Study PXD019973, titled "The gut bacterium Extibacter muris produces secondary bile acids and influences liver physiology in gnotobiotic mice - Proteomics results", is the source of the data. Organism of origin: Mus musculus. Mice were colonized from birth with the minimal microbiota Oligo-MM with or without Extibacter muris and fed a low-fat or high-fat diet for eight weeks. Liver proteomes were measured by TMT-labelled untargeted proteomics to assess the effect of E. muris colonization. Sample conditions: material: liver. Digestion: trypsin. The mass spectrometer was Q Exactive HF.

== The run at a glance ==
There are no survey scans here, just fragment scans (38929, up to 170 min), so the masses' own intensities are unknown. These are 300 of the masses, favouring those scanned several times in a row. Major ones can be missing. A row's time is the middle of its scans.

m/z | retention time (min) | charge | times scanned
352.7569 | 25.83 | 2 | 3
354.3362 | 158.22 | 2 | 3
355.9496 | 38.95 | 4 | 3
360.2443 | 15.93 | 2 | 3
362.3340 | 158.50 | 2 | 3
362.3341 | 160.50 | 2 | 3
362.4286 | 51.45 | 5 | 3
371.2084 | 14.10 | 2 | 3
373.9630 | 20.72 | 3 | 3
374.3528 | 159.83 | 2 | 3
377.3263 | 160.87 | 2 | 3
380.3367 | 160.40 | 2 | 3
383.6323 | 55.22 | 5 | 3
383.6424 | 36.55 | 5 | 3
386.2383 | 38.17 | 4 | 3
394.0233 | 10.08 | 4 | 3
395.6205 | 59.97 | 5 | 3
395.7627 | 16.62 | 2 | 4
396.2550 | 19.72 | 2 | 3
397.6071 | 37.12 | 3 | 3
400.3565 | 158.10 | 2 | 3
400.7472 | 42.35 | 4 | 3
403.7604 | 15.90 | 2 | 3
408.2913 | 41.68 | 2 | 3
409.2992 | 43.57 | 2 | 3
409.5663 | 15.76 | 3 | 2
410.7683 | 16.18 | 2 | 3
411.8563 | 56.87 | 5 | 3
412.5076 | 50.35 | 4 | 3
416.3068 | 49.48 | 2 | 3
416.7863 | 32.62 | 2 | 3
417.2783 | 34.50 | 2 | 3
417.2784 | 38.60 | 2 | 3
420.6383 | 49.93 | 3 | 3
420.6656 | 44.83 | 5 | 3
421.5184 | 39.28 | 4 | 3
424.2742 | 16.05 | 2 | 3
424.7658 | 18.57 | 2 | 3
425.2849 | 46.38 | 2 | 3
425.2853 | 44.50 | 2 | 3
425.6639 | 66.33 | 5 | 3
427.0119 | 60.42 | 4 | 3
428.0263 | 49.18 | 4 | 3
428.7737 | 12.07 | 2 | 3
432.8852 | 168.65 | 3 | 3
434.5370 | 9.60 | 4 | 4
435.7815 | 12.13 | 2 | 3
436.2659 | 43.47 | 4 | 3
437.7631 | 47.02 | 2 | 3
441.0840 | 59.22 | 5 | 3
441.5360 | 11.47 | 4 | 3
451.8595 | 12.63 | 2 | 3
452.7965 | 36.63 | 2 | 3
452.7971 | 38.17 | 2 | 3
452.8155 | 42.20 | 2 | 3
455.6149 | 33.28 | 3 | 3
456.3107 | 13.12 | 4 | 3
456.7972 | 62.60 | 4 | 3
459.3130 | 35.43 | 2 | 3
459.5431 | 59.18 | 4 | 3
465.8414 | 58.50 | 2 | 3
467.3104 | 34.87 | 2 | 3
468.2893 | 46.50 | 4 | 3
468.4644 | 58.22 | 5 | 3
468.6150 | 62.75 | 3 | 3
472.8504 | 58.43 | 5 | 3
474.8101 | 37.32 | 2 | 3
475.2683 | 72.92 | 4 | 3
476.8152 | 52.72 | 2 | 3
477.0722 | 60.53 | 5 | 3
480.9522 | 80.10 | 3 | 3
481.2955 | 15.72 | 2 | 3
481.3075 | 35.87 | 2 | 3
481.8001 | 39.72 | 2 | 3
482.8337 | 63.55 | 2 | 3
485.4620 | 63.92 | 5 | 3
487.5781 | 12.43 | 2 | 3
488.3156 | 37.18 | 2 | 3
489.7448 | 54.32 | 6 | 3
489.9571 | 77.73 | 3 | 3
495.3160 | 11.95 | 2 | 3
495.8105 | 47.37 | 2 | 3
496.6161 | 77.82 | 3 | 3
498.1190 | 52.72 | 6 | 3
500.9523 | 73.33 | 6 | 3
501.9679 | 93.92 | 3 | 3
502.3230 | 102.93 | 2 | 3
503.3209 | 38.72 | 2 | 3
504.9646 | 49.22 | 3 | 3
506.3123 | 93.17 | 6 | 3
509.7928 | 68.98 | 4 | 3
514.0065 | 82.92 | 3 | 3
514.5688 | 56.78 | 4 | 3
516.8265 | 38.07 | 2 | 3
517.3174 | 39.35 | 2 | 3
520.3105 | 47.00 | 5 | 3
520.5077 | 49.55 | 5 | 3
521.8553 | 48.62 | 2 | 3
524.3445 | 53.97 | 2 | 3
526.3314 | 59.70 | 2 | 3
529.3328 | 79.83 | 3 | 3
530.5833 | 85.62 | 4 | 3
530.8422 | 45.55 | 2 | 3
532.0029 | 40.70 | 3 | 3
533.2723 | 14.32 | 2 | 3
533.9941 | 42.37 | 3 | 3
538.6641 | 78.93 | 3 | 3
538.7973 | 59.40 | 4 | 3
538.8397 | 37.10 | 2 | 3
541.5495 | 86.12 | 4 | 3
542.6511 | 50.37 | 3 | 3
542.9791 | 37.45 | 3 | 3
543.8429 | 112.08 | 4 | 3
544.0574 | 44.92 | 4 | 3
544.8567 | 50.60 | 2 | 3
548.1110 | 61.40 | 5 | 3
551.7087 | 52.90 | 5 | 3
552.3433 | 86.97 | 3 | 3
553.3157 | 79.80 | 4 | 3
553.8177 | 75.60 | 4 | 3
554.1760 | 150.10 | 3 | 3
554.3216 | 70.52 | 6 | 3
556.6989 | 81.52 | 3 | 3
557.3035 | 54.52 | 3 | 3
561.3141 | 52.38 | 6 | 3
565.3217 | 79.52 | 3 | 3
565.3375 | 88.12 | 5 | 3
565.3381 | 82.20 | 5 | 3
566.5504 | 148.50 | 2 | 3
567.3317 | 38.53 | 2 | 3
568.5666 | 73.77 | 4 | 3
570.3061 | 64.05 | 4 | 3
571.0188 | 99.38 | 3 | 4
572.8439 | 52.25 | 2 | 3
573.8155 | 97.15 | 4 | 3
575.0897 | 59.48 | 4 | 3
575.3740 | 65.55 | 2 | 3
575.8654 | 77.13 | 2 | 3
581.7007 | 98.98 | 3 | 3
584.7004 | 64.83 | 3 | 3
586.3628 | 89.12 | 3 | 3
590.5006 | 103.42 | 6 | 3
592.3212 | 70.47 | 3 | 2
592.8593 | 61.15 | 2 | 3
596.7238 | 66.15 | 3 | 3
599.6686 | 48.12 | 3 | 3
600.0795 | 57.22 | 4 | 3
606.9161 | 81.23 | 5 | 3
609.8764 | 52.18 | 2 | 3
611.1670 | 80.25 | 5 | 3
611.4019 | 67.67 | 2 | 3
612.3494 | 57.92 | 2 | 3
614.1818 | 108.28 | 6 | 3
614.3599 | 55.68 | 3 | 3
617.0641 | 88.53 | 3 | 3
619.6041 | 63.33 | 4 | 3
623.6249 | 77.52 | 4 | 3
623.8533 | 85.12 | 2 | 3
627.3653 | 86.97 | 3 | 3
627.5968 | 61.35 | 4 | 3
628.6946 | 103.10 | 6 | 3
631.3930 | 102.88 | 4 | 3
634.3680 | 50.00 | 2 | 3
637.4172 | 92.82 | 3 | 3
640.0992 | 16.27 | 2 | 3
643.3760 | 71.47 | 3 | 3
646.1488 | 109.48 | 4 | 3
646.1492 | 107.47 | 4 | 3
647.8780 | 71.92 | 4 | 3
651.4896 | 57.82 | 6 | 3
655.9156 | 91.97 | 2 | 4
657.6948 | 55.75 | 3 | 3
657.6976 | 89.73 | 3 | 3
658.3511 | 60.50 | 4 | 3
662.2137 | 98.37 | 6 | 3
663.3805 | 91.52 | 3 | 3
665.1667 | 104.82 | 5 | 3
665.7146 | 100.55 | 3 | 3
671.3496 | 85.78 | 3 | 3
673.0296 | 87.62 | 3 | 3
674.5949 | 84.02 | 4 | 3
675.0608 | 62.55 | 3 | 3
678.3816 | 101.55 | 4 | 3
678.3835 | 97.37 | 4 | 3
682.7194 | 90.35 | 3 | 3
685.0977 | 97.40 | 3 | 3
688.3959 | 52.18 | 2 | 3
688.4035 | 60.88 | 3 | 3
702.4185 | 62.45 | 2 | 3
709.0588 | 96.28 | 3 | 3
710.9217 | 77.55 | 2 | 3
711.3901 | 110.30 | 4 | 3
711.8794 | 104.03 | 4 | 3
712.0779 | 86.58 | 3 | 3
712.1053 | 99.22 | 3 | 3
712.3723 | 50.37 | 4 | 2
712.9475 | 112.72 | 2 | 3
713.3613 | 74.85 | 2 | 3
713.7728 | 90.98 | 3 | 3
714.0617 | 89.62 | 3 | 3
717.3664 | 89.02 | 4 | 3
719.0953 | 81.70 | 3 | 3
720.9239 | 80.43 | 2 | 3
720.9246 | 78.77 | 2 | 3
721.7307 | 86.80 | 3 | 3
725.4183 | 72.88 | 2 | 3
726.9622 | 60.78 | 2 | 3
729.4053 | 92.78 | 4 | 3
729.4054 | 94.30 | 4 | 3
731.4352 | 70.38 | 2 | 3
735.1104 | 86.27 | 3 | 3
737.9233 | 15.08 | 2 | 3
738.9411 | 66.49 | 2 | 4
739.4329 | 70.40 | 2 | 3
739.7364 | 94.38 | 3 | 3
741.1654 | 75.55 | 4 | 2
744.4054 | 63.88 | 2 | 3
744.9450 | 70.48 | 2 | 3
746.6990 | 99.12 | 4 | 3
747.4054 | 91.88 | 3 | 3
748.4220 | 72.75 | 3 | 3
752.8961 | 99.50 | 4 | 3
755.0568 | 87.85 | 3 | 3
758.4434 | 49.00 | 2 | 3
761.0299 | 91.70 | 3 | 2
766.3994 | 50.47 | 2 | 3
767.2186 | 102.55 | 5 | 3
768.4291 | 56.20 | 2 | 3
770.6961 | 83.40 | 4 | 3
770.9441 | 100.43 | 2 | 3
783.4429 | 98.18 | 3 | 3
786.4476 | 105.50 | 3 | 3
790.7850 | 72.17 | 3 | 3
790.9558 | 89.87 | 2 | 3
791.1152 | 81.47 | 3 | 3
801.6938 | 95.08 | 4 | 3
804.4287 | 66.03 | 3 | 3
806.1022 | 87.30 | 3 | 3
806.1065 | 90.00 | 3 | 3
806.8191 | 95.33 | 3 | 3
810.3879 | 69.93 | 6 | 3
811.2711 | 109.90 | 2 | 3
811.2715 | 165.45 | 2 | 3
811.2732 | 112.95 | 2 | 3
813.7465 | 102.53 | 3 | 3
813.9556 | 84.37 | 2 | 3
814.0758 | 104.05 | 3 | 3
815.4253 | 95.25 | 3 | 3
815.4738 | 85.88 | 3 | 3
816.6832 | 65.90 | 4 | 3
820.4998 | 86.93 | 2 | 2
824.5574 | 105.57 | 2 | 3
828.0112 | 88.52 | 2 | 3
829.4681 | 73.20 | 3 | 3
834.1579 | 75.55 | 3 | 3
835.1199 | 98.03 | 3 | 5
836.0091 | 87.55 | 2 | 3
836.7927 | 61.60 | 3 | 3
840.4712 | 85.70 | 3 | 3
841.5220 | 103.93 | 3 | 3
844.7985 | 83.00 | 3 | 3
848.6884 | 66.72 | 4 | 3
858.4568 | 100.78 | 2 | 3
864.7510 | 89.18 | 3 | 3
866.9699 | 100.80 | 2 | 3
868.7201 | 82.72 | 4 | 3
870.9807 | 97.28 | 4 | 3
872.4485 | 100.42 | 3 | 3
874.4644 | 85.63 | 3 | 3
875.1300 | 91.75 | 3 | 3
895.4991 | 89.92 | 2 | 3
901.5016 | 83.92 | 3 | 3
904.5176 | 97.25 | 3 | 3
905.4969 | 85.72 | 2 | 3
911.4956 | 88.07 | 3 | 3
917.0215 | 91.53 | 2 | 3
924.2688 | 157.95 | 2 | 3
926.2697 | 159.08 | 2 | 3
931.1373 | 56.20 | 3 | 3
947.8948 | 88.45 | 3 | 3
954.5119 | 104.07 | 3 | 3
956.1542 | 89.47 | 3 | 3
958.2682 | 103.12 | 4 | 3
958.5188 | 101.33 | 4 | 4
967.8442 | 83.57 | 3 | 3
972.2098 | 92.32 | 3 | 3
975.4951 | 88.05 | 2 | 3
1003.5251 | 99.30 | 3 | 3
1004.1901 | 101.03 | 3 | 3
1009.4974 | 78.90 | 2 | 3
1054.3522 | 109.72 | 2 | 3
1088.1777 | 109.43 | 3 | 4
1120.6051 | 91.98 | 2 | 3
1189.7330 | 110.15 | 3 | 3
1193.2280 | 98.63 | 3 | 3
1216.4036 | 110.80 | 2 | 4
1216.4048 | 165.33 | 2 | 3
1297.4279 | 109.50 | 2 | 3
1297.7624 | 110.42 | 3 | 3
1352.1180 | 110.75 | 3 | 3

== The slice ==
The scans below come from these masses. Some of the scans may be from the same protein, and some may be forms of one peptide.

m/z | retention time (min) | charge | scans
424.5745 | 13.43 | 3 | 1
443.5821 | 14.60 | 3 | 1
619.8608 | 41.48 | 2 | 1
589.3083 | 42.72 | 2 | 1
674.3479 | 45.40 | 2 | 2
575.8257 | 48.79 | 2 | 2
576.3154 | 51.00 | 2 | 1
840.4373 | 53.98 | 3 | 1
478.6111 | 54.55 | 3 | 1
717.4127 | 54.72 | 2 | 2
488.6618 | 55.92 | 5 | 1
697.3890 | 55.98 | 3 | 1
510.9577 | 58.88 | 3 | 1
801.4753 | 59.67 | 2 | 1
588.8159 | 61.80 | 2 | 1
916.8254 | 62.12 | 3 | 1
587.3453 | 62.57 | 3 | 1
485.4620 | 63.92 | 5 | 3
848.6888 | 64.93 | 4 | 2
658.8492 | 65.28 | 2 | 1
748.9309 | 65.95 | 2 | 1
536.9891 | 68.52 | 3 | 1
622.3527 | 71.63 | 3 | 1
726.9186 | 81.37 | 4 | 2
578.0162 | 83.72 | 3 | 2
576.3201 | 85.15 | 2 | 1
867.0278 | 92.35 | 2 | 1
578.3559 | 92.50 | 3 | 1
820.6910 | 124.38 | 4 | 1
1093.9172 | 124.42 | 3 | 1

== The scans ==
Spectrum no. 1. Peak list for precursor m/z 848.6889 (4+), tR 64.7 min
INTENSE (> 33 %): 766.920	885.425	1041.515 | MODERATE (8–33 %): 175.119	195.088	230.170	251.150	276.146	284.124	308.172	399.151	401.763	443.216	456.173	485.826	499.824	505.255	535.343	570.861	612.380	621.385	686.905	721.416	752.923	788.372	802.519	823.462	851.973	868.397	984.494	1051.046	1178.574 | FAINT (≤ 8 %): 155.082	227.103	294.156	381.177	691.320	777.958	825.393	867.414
Peak assignments: y1 at 175.119, y4 at 505.255, y6 at 691.320, y7 at 788.372, y8 at 885.425, y8++ at 443.216, y9 at 984.494, y10 at 1041.515, y11 at 1178.574, b4 at 802.519, b4++ at 401.763, b6++ at 499.824, b7++ at 535.343, b8++ at 570.861, b9++ at 621.385, b10++ at 686.905, b11++ at 766.920, b12++ at 823.462, b13++ at 851.973, b17++ at 1051.046, y8-H2O at 867.414, y8-NH3 at 868.397, b9-H2O++ at 612.380, GP internal at 155.082, HG internal at 195.088, PE internal at 227.103, LH internal at 251.150, GPE internal at 284.124, HGV internal at 294.156, LHG internal at 308.172, PPGE internal at 381.177, PEGD internal at 399.151, tag ion at 230.170
Putative peptide: [TMT6plex]-ASGK[TMT6plex]PVAATMC[Carbamidomethyl]IGPEGDLHGVPPGEC[Carbamidomethyl]AVR - confident

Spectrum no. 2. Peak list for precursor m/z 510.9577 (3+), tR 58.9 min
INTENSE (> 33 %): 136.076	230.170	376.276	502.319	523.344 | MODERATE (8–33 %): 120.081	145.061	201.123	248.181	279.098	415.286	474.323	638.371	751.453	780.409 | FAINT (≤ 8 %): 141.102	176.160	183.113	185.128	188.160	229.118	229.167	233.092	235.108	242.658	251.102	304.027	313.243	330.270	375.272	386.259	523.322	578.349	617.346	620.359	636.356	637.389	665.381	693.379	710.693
Peak assignments: y1 at 376.276, y2 at 523.344, y3 at 638.371, y4 at 751.453, b2 at 145.061, b3 at 502.319, b4 at 665.381, b5 at 780.409, y3-H2O at 620.359, b3-H2O++ at 242.658, a3 at 474.323, a4 at 637.389, DL-CO internal at 201.123, DL internal at 229.118, YD-CO internal at 251.102, YD internal at 279.098, GK[TMT6plex] internal at 415.286, GK[TMT6plex]Y internal at 578.349, K[TMT6plex]YD internal at 636.356, GK[TMT6plex]YD internal at 693.379, F immonium at 120.081, Y immonium at 136.076, tag ion at 230.170
Putative peptide: SGK[TMT6plex]YDLDFK[TMT6plex] - confident

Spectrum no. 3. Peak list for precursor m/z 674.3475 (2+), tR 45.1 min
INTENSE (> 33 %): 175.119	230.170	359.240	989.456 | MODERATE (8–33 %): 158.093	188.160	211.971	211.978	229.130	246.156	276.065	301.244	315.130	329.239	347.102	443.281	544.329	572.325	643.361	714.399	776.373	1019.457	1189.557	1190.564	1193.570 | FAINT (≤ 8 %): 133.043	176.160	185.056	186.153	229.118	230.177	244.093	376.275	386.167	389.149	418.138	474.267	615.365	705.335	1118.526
Peak assignments: y1 at 175.119, y2 at 246.156, y3 at 359.240, y4 at 474.267, y6 at 705.335, y7 at 776.373, y9 at 1019.457, b1 at 329.239, b2 at 443.281, b3 at 572.325, b4 at 643.361, b5 at 714.399, b7 at 989.456, y1-NH3 at 158.093, y2-NH3 at 229.130, a1 at 301.244, a3 at 544.329, a4 at 615.365, DI internal at 229.118, NE internal at 244.093, C[Carbamidomethyl]D internal at 276.065, NEA internal at 315.130, AC[Carbamidomethyl]D internal at 347.102, NEAA internal at 386.167, C[Carbamidomethyl]DI internal at 389.149, AAC[Carbamidomethyl]D internal at 418.138, C(cam) immonium at 133.043, tag ion at 230.170
Putative peptide: [TMT6plex]-VNEAAC[Carbamidomethyl]DIAR - confident

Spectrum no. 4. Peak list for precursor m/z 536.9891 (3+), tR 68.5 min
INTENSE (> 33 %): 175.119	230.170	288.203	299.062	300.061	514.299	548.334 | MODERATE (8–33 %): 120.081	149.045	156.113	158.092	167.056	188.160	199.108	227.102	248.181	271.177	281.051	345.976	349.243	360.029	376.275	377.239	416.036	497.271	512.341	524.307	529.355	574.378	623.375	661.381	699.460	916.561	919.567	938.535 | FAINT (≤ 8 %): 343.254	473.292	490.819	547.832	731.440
Peak assignments: y1 at 175.119, y2 at 288.203, y4 at 514.299, b1 at 377.239, b2 at 524.307, b3 at 623.375, b4++ at 490.819, b5++ at 548.334, b7++ at 661.381, y1-NH3 at 158.092, y2-NH3 at 271.177, y4-NH3 at 497.271, a1 at 349.243, PE-CO internal at 199.108, PE internal at 227.102, K[TMT6plex]D internal at 473.292, F immonium at 120.081, tag ion at 230.170
Putative peptide: [TMT6plex]-FFVK[TMT6plex]DPEIR - confident

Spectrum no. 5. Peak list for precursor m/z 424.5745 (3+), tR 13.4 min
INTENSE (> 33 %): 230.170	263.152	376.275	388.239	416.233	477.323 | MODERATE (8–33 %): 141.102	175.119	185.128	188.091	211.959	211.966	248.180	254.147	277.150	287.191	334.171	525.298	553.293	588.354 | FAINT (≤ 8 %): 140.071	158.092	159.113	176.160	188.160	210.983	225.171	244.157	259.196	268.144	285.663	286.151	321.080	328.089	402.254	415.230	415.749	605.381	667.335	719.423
Peak assignments: y1 at 376.275, y2 at 477.323, y3 at 605.381, y4 at 719.423, b1 at 287.191, b2 at 416.233, b3 at 553.293, b3++ at 277.150, b4 at 667.335, b4++ at 334.171, y3-NH3 at 588.354, b3-H2O++ at 268.144, a1 at 259.196, a2 at 388.239, a3 at 525.298, tag ion at 230.170
Putative peptide: [TMT6plex]-GEHNQTK[TMT6plex] - confident

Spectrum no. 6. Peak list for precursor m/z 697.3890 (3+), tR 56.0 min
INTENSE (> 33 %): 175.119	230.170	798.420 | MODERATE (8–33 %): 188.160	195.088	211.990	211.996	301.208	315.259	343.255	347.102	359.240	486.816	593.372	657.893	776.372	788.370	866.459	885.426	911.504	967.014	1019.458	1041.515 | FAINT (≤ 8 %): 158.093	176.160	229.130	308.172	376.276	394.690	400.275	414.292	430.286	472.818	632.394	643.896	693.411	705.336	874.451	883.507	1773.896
Compared with scan 3, the neutral mass is about 742.46 Da heavier. Recurring here: that scan's y1, y3, y6, y7 and y9.
Peak assignments: y1 at 175.119, y3 at 359.240, y6 at 705.336, y7 at 776.372, y9 at 1019.458, y14++ at 874.451, b1 at 343.255, b2 at 430.286, b5++ at 486.816, b7++ at 593.372, b8++ at 657.893, b9++ at 693.411, b12++ at 866.459, y1-NH3 at 158.093, y2-NH3 at 229.130, a1 at 315.259, AC[Carbamidomethyl]D internal at 347.102, tag ion at 230.170
Putative peptide: [TMT6plex]-ISGQK[TMT6plex]VNEAAC[Carbamidomethyl]DIAR - confident

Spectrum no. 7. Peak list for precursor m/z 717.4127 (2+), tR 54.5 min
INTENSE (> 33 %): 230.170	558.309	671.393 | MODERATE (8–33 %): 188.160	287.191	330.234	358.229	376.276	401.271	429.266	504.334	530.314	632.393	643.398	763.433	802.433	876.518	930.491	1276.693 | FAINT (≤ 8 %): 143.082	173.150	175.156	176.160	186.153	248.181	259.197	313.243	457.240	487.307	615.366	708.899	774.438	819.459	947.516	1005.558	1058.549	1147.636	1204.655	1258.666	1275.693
Peak assignments: y1 at 376.276, y2 at 504.334, y3 at 632.393, y4 at 763.433, y5 at 876.518, y6 at 1005.558, y8 at 1147.636, b1 at 287.191, b2 at 358.229, b3 at 429.266, b4 at 558.309, b5 at 671.393, b6 at 802.433, b7 at 930.491, b8 at 1058.549, y2-NH3 at 487.307, y3-NH3 at 615.366, a1 at 259.197, a2 at 330.234, a3 at 401.271, a4 at 530.314, a5 at 643.398, a6 at 774.438, prec-NH3++ at 708.899, AA internal at 143.082, tag ion at 230.170
Putative peptide: [TMT6plex]-GAAELMQQK[TMT6plex] - confident

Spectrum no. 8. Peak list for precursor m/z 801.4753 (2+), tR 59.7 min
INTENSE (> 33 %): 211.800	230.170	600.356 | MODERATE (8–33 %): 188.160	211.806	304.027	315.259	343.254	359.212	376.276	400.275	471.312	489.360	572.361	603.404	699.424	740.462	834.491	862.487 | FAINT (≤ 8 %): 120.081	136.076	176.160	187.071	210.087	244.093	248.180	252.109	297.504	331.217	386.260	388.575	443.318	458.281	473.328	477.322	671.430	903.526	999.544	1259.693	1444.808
Peak assignments: y1 at 376.276, y2 at 489.360, y3 at 603.404, y4 at 740.462, y5 at 903.526, y9 at 1259.693, b1 at 343.254, b2 at 400.275, b3 at 471.312, b4 at 600.356, b5 at 699.424, b6 at 862.487, b7 at 999.544, a1 at 315.259, a3 at 443.318, a4 at 572.361, a5 at 671.430, a6 at 834.491, HN internal at 252.109, Y immonium at 136.076, tag ion at 230.170
Putative peptide: [TMT6plex]-IGAEVYHNLK[TMT6plex] - confident

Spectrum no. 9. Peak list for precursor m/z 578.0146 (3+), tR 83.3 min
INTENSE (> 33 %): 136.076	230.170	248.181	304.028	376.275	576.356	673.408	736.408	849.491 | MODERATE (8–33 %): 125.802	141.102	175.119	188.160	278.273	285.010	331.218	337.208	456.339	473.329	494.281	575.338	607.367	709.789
Peak assignments: y1 at 376.275, y3 at 576.356, y4 at 673.408, y4++ at 337.208, b1 at 331.218, b2 at 494.281, b3 at 607.367, b4 at 736.408, b5 at 849.491, Y immonium at 136.076, tag ion at 230.170
Putative peptide: [TMT6plex]-TYIELLPPAEK[TMT6plex] - confident

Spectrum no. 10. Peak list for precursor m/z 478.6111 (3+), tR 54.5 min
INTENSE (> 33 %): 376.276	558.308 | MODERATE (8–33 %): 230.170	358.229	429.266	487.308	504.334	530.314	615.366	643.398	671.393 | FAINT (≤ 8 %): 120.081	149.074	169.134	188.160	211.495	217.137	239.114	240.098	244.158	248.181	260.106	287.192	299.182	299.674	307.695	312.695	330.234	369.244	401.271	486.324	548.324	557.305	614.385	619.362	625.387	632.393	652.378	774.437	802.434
The same neutral mass as scan 7, at another charge and at about the same time. The peaks in common include scan 7's b2, b3, b4, b5, b6, y1, y2 and y3.
Peak assignments: y1 at 376.276, y2 at 504.334, y3 at 632.393, b1 at 287.192, b2 at 358.229, b3 at 429.266, b4 at 558.308, b5 at 671.393, b6 at 802.434, y2-H2O at 486.324, y2-NH3 at 487.308, y2-NH3++ at 244.158, y3-H2O at 614.385, y3-NH3 at 615.366, a2 at 330.234, a3 at 401.271, a4 at 530.314, a5 at 643.398, a6 at 774.437, MQ internal at 260.106, tag ion at 230.170
Putative peptide: [TMT6plex]-GAAELMQQK[TMT6plex] - confident

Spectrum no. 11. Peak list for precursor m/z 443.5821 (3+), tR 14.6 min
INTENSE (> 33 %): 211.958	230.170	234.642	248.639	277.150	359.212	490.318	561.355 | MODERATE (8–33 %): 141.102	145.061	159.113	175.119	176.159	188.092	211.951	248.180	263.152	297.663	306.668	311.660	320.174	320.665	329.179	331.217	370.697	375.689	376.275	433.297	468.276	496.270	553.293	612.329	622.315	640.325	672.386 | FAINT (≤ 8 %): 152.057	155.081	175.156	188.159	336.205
Peak assignments: y1 at 376.275, y2 at 433.297, y3 at 490.318, y4 at 561.355, b1 at 359.212, b2 at 496.270, b2++ at 248.639, b3 at 553.293, b3++ at 277.150, b4 at 640.325, b4++ at 320.665, y5-NH3 at 672.386, b4-H2O at 622.315, b4-H2O++ at 311.660, b5-H2O++ at 375.689, a1 at 331.217, a2 at 468.276, a4 at 612.329, GS internal at 145.061, tag ion at 230.170
Putative peptide: [TMT6plex]-EHGSQAGGK[TMT6plex] - confident

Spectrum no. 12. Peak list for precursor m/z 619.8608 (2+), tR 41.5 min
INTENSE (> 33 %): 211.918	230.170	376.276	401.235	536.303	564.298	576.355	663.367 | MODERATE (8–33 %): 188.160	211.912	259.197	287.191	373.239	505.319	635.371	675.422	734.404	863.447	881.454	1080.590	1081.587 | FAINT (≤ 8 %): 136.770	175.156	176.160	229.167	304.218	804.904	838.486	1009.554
Peak assignments: y1 at 376.276, y2 at 505.319, y3 at 576.355, y4 at 675.422, y5 at 838.486, b1 at 287.191, b2 at 401.235, b3 at 564.298, b4 at 663.367, b5 at 734.404, b6 at 863.447, a1 at 259.197, a2 at 373.239, a3 at 536.303, a4 at 635.371, tag ion at 230.170
Putative peptide: [TMT6plex]-GNYVAEK[TMT6plex] - confident

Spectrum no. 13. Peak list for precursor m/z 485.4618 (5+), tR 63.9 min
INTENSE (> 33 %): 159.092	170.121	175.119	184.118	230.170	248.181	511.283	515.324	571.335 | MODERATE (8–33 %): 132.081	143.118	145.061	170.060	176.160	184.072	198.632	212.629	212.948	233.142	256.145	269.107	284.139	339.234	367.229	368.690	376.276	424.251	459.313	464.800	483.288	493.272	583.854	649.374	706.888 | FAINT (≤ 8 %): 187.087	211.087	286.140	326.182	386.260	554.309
Peak assignments: y1 at 175.119, y4 at 571.335, y5++ at 464.800, y6++ at 515.324, y7++ at 583.854, y8++ at 649.374, y9++ at 706.888, b1 at 367.229, b1++ at 184.118, b2 at 424.251, b2++ at 212.629, b3 at 511.283, b3++ at 256.145, y4-NH3 at 554.309, b3-H2O at 493.272, b5-H2O++ at 368.690, a1 at 339.234, a3 at 483.288, GS internal at 145.061, MH internal at 269.107, PW internal at 284.139, GLD internal at 286.140, TK[TMT6plex] internal at 459.313, W immonium at 159.092, tag ion at 230.170
Putative peptide: [TMT6plex]-HGSWGSGLDMHTK[TMT6plex]PWIR - confident

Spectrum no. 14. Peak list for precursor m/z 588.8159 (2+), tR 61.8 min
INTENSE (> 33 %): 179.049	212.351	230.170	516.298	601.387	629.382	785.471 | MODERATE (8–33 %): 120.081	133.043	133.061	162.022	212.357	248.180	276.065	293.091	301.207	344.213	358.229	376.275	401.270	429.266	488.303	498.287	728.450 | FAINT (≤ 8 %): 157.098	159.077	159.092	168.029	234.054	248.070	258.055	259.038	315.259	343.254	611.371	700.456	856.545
Peak assignments: y1 at 179.049, y2 at 293.091, b1 at 301.207, b2 at 358.229, b3 at 429.266, b4 at 516.298, b5 at 629.382, b6 at 728.450, b7 at 785.471, y2-NH3 at 276.065, b4-H2O at 498.287, b5-H2O at 611.371, a3 at 401.270, a4 at 488.303, a5 at 601.387, a6 at 700.456, VG internal at 157.098, AS internal at 159.077, C(cam) immonium at 133.043, tag ion at 230.170
Putative peptide: [TMT6plex]-AGASIVGVNC[Carbamidomethyl] - confident

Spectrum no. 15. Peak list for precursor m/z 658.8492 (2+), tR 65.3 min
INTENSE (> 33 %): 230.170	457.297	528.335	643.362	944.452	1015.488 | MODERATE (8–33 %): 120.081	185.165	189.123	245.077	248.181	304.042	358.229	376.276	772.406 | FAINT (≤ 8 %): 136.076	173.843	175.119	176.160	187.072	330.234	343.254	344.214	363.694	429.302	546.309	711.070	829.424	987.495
Peak assignments: y2 at 189.123, b1 at 358.229, b2 at 457.297, b3 at 528.335, b4 at 643.362, b5 at 772.406, b6 at 829.424, b7 at 944.452, b8 at 1015.488, a1 at 330.234, a2 at 429.302, a8 at 987.495, AD internal at 187.072, DE internal at 245.077, tag ion at 230.170
Putative peptide: [TMT6plex]-QVADEGDALVA - confident

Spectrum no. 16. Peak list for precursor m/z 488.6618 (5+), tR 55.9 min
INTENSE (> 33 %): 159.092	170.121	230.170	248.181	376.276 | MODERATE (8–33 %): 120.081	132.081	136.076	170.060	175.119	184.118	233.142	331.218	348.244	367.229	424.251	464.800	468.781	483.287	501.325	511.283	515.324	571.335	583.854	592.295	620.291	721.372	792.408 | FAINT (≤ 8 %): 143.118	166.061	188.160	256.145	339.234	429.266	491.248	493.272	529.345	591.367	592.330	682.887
Against scan 13, this peptide measures about 16.00 Da heavier. Recurring here: scan 13's b2, b3, b3++, y1, y4, y5++, y6++ and y7++.
Peak assignments: y1 at 175.119, y4 at 571.335, y5++ at 464.800, y6++ at 515.324, y7++ at 583.854, b1 at 367.229, b1++ at 184.118, b2 at 424.251, b3 at 511.283, b3++ at 256.145, b3-H2O at 493.272, a1 at 339.234, a3 at 483.287, W immonium at 159.092, tag ion at 230.170
Putative peptide: [TMT6plex]-HGSWGSGLDM[Oxidation]HTK[TMT6plex]PWIR - confident

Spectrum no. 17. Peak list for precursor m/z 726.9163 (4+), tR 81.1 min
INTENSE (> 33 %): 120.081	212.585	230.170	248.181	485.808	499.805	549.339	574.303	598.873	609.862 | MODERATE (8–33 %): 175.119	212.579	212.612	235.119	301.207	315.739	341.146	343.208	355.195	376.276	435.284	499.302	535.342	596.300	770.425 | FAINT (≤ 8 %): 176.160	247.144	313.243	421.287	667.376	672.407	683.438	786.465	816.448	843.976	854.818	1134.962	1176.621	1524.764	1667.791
Peak assignments: y1 at 175.119, y3 at 343.208, y9++ at 609.862, y10++ at 667.376, b1 at 301.207, b4++ at 435.284, b5++ at 499.805, b6++ at 549.339, b7++ at 598.873, b8++ at 672.407, b10++ at 786.465, b11++ at 843.976, b17+++ at 854.818, y4-NH3 at 683.438, y7-NH3++ at 499.302, VF internal at 247.144, PNE internal at 341.146, F immonium at 120.081, tag ion at 230.170
Putative peptide: [TMT6plex]-AK[TMT6plex]PNEVVFLDDFGSNLK[TMT6plex]PAR - confident

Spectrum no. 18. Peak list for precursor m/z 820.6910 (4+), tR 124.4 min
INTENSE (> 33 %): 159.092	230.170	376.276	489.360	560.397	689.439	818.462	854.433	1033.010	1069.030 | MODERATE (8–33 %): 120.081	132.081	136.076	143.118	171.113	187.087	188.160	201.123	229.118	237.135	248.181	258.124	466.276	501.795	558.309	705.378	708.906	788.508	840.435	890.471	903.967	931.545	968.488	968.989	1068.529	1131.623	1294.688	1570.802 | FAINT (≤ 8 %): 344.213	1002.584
Peak assignments: y1 at 376.276, y2 at 489.360, y3 at 560.397, y4 at 689.439, y5 at 788.508, b1 at 344.213, b3 at 558.309, b4 at 705.378, b5 at 818.462, b6 at 931.545, b7 at 1002.584, b8 at 1131.623, b9 at 1294.688, b11 at 1570.802, b12++ at 854.433, b13++ at 903.967, b14++ at 968.488, b15++ at 1033.010, b16++ at 1068.529, AV-CO internal at 143.118, AV internal at 171.113, VE-CO internal at 201.123, VE internal at 229.118, HV internal at 237.135, WA internal at 258.124, F immonium at 120.081, Y immonium at 136.076, W immonium at 159.092, tag ion at 230.170, b14++ 13C at 968.989, b16++ 13C at 1069.030
Putative peptide: [TMT6plex]-NVDFLIAEYFEHVEEAVWAVEALK[TMT6plex] - confident

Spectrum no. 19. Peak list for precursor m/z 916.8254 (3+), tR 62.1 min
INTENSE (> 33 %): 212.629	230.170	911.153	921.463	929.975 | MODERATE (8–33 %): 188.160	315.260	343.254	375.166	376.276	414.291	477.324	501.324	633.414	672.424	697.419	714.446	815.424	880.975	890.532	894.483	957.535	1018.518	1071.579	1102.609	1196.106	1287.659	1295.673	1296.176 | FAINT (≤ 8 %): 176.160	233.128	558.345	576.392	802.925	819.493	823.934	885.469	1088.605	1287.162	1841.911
Peak assignments: y1 at 376.276, y2 at 477.324, y3 at 576.392, y4 at 633.414, y5 at 819.493, y6 at 890.532, y8 at 1102.609, b1 at 343.254, b2 at 414.291, b3 at 501.324, b4 at 558.345, b5 at 714.446, b8 at 1088.605, b13++ at 823.934, b15++ at 929.975, b5-NH3 at 697.419, b7-NH3 at 957.535, b8-NH3 at 1071.579, b13-NH3++ at 815.424, b15-NH3 at 1841.911, b15-NH3++ at 921.463, a1 at 315.260, prec-NH3+++ at 911.153, PYN internal at 375.166, tag ion at 230.170
Putative peptide: [TMT6plex]-IASGRPYNPSMSRPDAWGVTK[TMT6plex] - confident

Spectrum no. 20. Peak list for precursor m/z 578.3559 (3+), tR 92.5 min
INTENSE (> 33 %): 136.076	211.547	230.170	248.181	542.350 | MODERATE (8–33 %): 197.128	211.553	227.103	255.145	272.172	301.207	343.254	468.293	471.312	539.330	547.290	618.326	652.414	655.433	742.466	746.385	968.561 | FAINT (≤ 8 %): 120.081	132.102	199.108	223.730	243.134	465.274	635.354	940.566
Peak assignments: y2 at 272.172, y4 at 468.293, y5 at 539.330, y6 at 652.414, b1 at 343.254, b2 at 471.312, b3 at 542.350, b4 at 655.433, b5 at 742.466, b7 at 968.561, y2-NH3 at 255.145, a7 at 940.566, tag ion at 230.170
Putative peptide: [TMT6plex]-LQALSPELLAPVPR - confident

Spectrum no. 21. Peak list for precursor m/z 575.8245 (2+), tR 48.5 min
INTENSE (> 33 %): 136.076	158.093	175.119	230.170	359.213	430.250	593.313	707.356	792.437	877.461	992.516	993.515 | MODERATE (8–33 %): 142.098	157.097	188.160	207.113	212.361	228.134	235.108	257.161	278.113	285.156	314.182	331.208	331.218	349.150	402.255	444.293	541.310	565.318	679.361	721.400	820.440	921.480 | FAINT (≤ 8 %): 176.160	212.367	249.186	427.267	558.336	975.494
Peak assignments: y1 at 175.119, y3 at 331.208, y4 at 444.293, y5 at 558.336, y6 at 721.400, y7 at 792.437, b1 at 359.213, b2 at 430.250, b3 at 593.313, b4 at 707.356, b5 at 820.440, b6 at 877.461, y1-NH3 at 158.093, y2-NH3 at 257.161, y3-NH3 at 314.182, y4-NH3 at 427.267, y5-NH3 at 541.310, a1 at 331.218, a2 at 402.255, a3 at 565.318, a4 at 679.361, GV internal at 157.097, AY-CO internal at 207.113, NL internal at 228.134, AY internal at 235.108, YN internal at 278.113, NLG internal at 285.156, AYN internal at 349.150, Y immonium at 136.076, tag ion at 230.170
Putative peptide: [TMT6plex]-EAYNLGVR - confident

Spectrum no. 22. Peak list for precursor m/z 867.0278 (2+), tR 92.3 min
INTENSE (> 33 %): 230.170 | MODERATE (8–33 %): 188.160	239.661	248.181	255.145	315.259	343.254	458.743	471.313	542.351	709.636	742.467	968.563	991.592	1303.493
The same neutral mass as scan 20, at another charge and at about the same time. Recurring here: scan 20's b1, b2, b3, b5 and b7.
Peak assignments: y9 at 991.592, b1 at 343.254, b2 at 471.313, b3 at 542.351, b5 at 742.467, b7 at 968.563, y2-NH3 at 255.145, a1 at 315.259, tag ion at 230.170
Putative peptide: [TMT6plex]-LQALSPELLAPVPR - fairly confident

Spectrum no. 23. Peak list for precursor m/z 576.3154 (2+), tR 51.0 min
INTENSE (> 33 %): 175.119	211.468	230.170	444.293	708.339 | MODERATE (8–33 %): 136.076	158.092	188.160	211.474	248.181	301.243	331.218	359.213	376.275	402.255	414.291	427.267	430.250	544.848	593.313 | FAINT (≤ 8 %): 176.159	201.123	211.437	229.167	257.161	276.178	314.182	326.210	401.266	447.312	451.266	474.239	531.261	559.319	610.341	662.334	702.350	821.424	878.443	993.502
Compared with scan 21, the neutral mass is about 0.98 Da heavier. Shared peaks include that scan's b1, b2, b3, y1 and y4. Shifted by that mass: that scan's b4 to 708.339, b5 to 821.424, b6 to 878.443, y5 to 559.319.
Peak assignments: y1 at 175.119, y4 at 444.293, y5 at 559.319, b1 at 359.213, b2 at 430.250, b3 at 593.313, b4 at 708.339, b5 at 821.424, b6 at 878.443, y1-NH3 at 158.092, y2-NH3 at 257.161, y3-NH3 at 314.182, y4-NH3 at 427.267, a1 at 331.218, a2 at 402.255, Y immonium at 136.076, tag ion at 230.170
Putative peptide: [TMT6plex]-EAYN[Deamidated]LGVR - confident

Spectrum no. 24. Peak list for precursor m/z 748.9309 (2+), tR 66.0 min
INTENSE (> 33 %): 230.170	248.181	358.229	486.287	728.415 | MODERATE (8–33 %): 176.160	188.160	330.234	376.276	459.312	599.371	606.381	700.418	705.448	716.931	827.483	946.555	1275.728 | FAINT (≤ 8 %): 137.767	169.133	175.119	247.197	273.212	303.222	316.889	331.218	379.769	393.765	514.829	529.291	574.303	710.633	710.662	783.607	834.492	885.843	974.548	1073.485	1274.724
Peak assignments: y1 at 376.276, b1 at 358.229, b2 at 486.287, b3 at 599.371, b4 at 728.415, b5 at 827.483, b6 at 974.548, y2-CH4SO at 459.312, y3-CH4SO at 606.381, y4-CH4SO at 705.448, y5-CH4SO at 834.492, a1 at 330.234, a4 at 700.418, a6 at 946.555, prec-CH4SO++ at 716.931, tag ion at 230.170
Putative peptide: [TMT6plex]-QQLEVFM[Oxidation]K[TMT6plex] - confident

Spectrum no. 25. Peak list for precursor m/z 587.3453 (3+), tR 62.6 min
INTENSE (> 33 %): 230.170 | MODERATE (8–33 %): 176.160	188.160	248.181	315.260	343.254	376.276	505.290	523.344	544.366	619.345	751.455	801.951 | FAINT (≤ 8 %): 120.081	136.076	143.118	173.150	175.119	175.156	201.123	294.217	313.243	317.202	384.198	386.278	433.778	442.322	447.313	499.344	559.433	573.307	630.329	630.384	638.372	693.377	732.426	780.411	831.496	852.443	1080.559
Compared with scan 2, the neutral mass is about 229.16 Da heavier. The peaks in common include that scan's y1, y2, y3 and y4.
Peak assignments: y1 at 376.276, y2 at 523.344, y3 at 638.372, y4 at 751.455, b1 at 317.202, b5++ at 505.290, b7++ at 619.345, GK[TMT6plex]YD internal at 693.377, F immonium at 120.081, Y immonium at 136.076, tag ion at 230.170
Putative peptide: [TMT6plex]-SGK[TMT6plex]YDLDFK[TMT6plex] - confident
Further peaks fit a co-eluting peptide: [TMT6plex]-LVGMPAK[TMT6plex] (2+, m/z 587.38): b2 at 442.322, y2 at 447.313, b3 at 499.344, y3 at 544.366, b4 at 630.384, y5 at 732.426, y6 at 831.496

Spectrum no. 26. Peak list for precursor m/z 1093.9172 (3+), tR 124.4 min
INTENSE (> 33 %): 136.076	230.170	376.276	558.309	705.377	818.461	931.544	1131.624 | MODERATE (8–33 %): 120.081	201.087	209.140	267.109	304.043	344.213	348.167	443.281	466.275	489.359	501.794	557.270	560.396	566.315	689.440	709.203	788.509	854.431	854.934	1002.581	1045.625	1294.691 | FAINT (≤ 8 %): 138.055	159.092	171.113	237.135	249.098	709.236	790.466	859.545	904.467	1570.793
The same neutral mass as scan 18, at another charge and at about the same time. Recurring here: scan 18's b9, b11, b12++, y1, y2, y3, y4 and y5.
Peak assignments: y1 at 376.276, y2 at 489.359, y3 at 560.396, y4 at 689.440, y5 at 788.509, y6 at 859.545, y7 at 1045.625, b1 at 344.213, b2 at 443.281, b3 at 558.309, b4 at 705.377, b5 at 818.461, b6 at 931.544, b7 at 1002.581, b8 at 1131.624, b9 at 1294.691, b11 at 1570.793, b12++ at 854.431, a5 at 790.466, AV internal at 171.113, AE internal at 201.087, HV-CO internal at 209.140, HV internal at 237.135, EH-H2O internal at 249.098, EH internal at 267.109, F immonium at 120.081, Y immonium at 136.076, W immonium at 159.092, tag ion at 230.170
Putative peptide: [TMT6plex]-NVDFLIAEYFEHVEEAVWAVEALK[TMT6plex] - confident

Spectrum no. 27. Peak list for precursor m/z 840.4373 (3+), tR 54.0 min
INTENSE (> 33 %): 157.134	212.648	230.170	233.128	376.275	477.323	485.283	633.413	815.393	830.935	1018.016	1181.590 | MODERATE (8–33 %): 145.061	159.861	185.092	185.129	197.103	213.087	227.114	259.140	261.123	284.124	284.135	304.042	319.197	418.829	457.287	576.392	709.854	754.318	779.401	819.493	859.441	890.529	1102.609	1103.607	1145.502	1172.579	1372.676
Against scan 19, the neutral mass is about 229.16 Da lighter. The peaks in common include scan 19's y1, y2, y3, y4, y5, y6 and y8. Shifted by that mass, divided by the ion's charge: that scan's b2 to 185.129, b5 to 485.283, b8 to 859.441, b15++ to 815.393.
Peak assignments: y1 at 376.275, y2 at 477.323, y3 at 576.392, y4 at 633.413, y5 at 819.493, y6 at 890.529, y8 at 1102.609, y13++ at 830.935, y16++ at 1018.016, b2 at 185.129, b5 at 485.283, b8 at 859.441, b15++ at 815.393, a2 at 157.134, a5 at 457.287, SG internal at 145.061, PS internal at 185.092, PD internal at 213.087, PY-CO internal at 233.128, PY internal at 261.123, PDA internal at 284.124, tag ion at 230.170, y8 13C at 1103.607
Putative peptide: IASGRPYNPSMSRPDAWGVTK[TMT6plex] - confident

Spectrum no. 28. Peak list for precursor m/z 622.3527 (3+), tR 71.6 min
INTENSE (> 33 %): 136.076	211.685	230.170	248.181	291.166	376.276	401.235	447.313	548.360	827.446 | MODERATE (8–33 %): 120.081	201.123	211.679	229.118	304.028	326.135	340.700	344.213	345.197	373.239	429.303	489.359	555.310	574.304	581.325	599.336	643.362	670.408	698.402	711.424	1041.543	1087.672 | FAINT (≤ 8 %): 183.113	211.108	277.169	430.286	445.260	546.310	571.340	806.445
Peak assignments: y1 at 376.276, y2 at 447.313, y3 at 548.360, y4 at 711.424, b2 at 401.235, b4 at 599.336, b5 at 698.402, b6 at 827.446, b8 at 1041.543, y2-H2O at 429.303, y2-NH3 at 430.286, b4-H2O at 581.325, a2 at 373.239, a4 at 571.340, a5 at 670.408, TV-H2O internal at 183.113, TV internal at 201.123, VE-H2O internal at 211.108, VE internal at 229.118, Y immonium at 136.076, tag ion at 230.170
Putative peptide: [TMT6plex]-GNPTVEVDLYTAK[TMT6plex] - confident

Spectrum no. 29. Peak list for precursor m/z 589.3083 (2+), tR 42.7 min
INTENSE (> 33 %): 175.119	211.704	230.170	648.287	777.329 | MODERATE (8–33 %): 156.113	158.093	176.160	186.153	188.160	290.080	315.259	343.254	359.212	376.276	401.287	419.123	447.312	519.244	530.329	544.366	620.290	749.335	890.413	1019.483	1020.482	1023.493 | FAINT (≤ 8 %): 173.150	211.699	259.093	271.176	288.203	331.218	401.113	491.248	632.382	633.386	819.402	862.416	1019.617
Peak assignments: y1 at 175.119, y2 at 288.203, y3 at 401.287, y4 at 530.329, y6 at 819.402, b1 at 359.212, b2 at 519.244, b3 at 648.287, b4 at 777.329, b5 at 890.413, y1-NH3 at 158.093, y2-NH3 at 271.176, a1 at 331.218, a2 at 491.248, a3 at 620.290, a4 at 749.335, a5 at 862.416, C[Carbamidomethyl]EE-H2O internal at 401.113, C[Carbamidomethyl]EE internal at 419.123, tag ion at 230.170
Putative peptide: [TMT6plex]-EC[Carbamidomethyl]EEIIR - confident

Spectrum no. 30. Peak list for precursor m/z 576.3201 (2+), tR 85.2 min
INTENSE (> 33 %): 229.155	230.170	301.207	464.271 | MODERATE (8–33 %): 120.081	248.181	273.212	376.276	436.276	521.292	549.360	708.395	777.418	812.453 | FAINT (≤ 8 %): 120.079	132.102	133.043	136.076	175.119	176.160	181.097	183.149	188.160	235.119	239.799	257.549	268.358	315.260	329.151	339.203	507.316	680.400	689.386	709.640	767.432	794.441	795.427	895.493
Peak assignments: y1 at 132.102, y2 at 229.155, b1 at 301.207, b2 at 464.271, b4 at 708.395, b5 at 795.427, y3-H2O at 339.203, b5-H2O at 777.418, a1 at 273.212, a2 at 436.276, a3 at 549.360, a4 at 680.400, a5 at 767.432, Y immonium at 136.076, tag ion at 230.170
Putative peptide: [TMT6plex]-AYLMSQPL - confident

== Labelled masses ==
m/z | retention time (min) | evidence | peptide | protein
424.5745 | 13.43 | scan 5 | [TMT6plex]-GEHNQTK[TMT6plex] | Lima1
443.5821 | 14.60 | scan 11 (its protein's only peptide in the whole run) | [TMT6plex]-EHGSQAGGK[TMT6plex] | Cluh (rests on one peptide)
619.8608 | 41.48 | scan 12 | [TMT6plex]-GNYVAEK[TMT6plex] | Bhmt
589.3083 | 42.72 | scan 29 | [TMT6plex]-EC[Carbamidomethyl]EEIIR | Fgb
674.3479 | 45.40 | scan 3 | [TMT6plex]-VNEAAC[Carbamidomethyl]DIAR | Bhmt
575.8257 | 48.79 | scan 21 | [TMT6plex]-EAYNLGVR | Bhmt
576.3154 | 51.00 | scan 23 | [TMT6plex]-EAYN[Deamidated]LGVR | Bhmt
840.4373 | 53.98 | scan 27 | IASGRPYNPSMSRPDAWGVTK[TMT6plex] | Bhmt
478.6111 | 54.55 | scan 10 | [TMT6plex]-GAAELMQQK[TMT6plex] | Bhmt
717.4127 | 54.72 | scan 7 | [TMT6plex]-GAAELMQQK[TMT6plex] | Bhmt
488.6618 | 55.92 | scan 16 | [TMT6plex]-HGSWGSGLDM[Oxidation]HTK[TMT6plex]PWIR | Bhmt
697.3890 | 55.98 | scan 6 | [TMT6plex]-ISGQK[TMT6plex]VNEAAC[Carbamidomethyl]DIAR | Bhmt
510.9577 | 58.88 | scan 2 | SGK[TMT6plex]YDLDFK[TMT6plex] | Eno1
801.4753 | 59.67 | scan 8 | [TMT6plex]-IGAEVYHNLK[TMT6plex] | Eno1
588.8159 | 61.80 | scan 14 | [TMT6plex]-AGASIVGVNC[Carbamidomethyl] | Bhmt
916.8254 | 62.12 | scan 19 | [TMT6plex]-IASGRPYNPSMSRPDAWGVTK[TMT6plex] | Bhmt
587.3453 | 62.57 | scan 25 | [TMT6plex]-SGK[TMT6plex]YDLDFK[TMT6plex] | Eno1
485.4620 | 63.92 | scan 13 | [TMT6plex]-HGSWGSGLDMHTK[TMT6plex]PWIR | Bhmt
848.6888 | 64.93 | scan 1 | [TMT6plex]-ASGK[TMT6plex]PVAATMC[Carbamidomethyl]IGPEGDLHGVPPGEC[Carbamidomethyl]AVR | Bhmt
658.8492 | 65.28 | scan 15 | [TMT6plex]-QVADEGDALVA | Bhmt
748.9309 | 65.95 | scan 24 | [TMT6plex]-QQLEVFM[Oxidation]K[TMT6plex] | Bhmt
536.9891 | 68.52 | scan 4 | [TMT6plex]-FFVK[TMT6plex]DPEIR | Agxt
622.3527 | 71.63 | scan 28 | [TMT6plex]-GNPTVEVDLYTAK[TMT6plex] | Eno1 (or a close relative)
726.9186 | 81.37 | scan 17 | [TMT6plex]-AK[TMT6plex]PNEVVFLDDFGSNLK[TMT6plex]PAR | Ephx2
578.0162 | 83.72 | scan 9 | [TMT6plex]-TYIELLPPAEK[TMT6plex] | Sorbs1
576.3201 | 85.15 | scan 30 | [TMT6plex]-AYLMSQPL | Bhmt
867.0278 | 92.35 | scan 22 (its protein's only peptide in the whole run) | [TMT6plex]-LQALSPELLAPVPR | Lrg1 (rests on one peptide)
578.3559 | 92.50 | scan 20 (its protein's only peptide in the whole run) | [TMT6plex]-LQALSPELLAPVPR | Lrg1 (rests on one peptide)
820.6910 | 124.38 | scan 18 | [TMT6plex]-NVDFLIAEYFEHVEEAVWAVEALK[TMT6plex] | Bhmt
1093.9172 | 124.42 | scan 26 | [TMT6plex]-NVDFLIAEYFEHVEEAVWAVEALK[TMT6plex] | Bhmt

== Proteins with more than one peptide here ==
- Scans 1, 3, 6, 7, 10, 12, 13, 14, 15, 16, 18, 19, 21, 23, 24, 26, 27 and 30: 13 peptides of Betaine--homocysteine S-methyltransferase 1 (Bhmt, O35490). These scans cover residues 87-119, 143-150, 152-204, 208-217, 242-249, 287-294, 328-344 and 357-386 of its 407 residues.
- Scans 2, 8, 25 and 28: 3 peptides of Alpha-enolase (Eno1, P17182). These scans cover residues 16-28, 184-193 and 254-262 of its 434 residues. 1 of the peptides could also come from a close relative.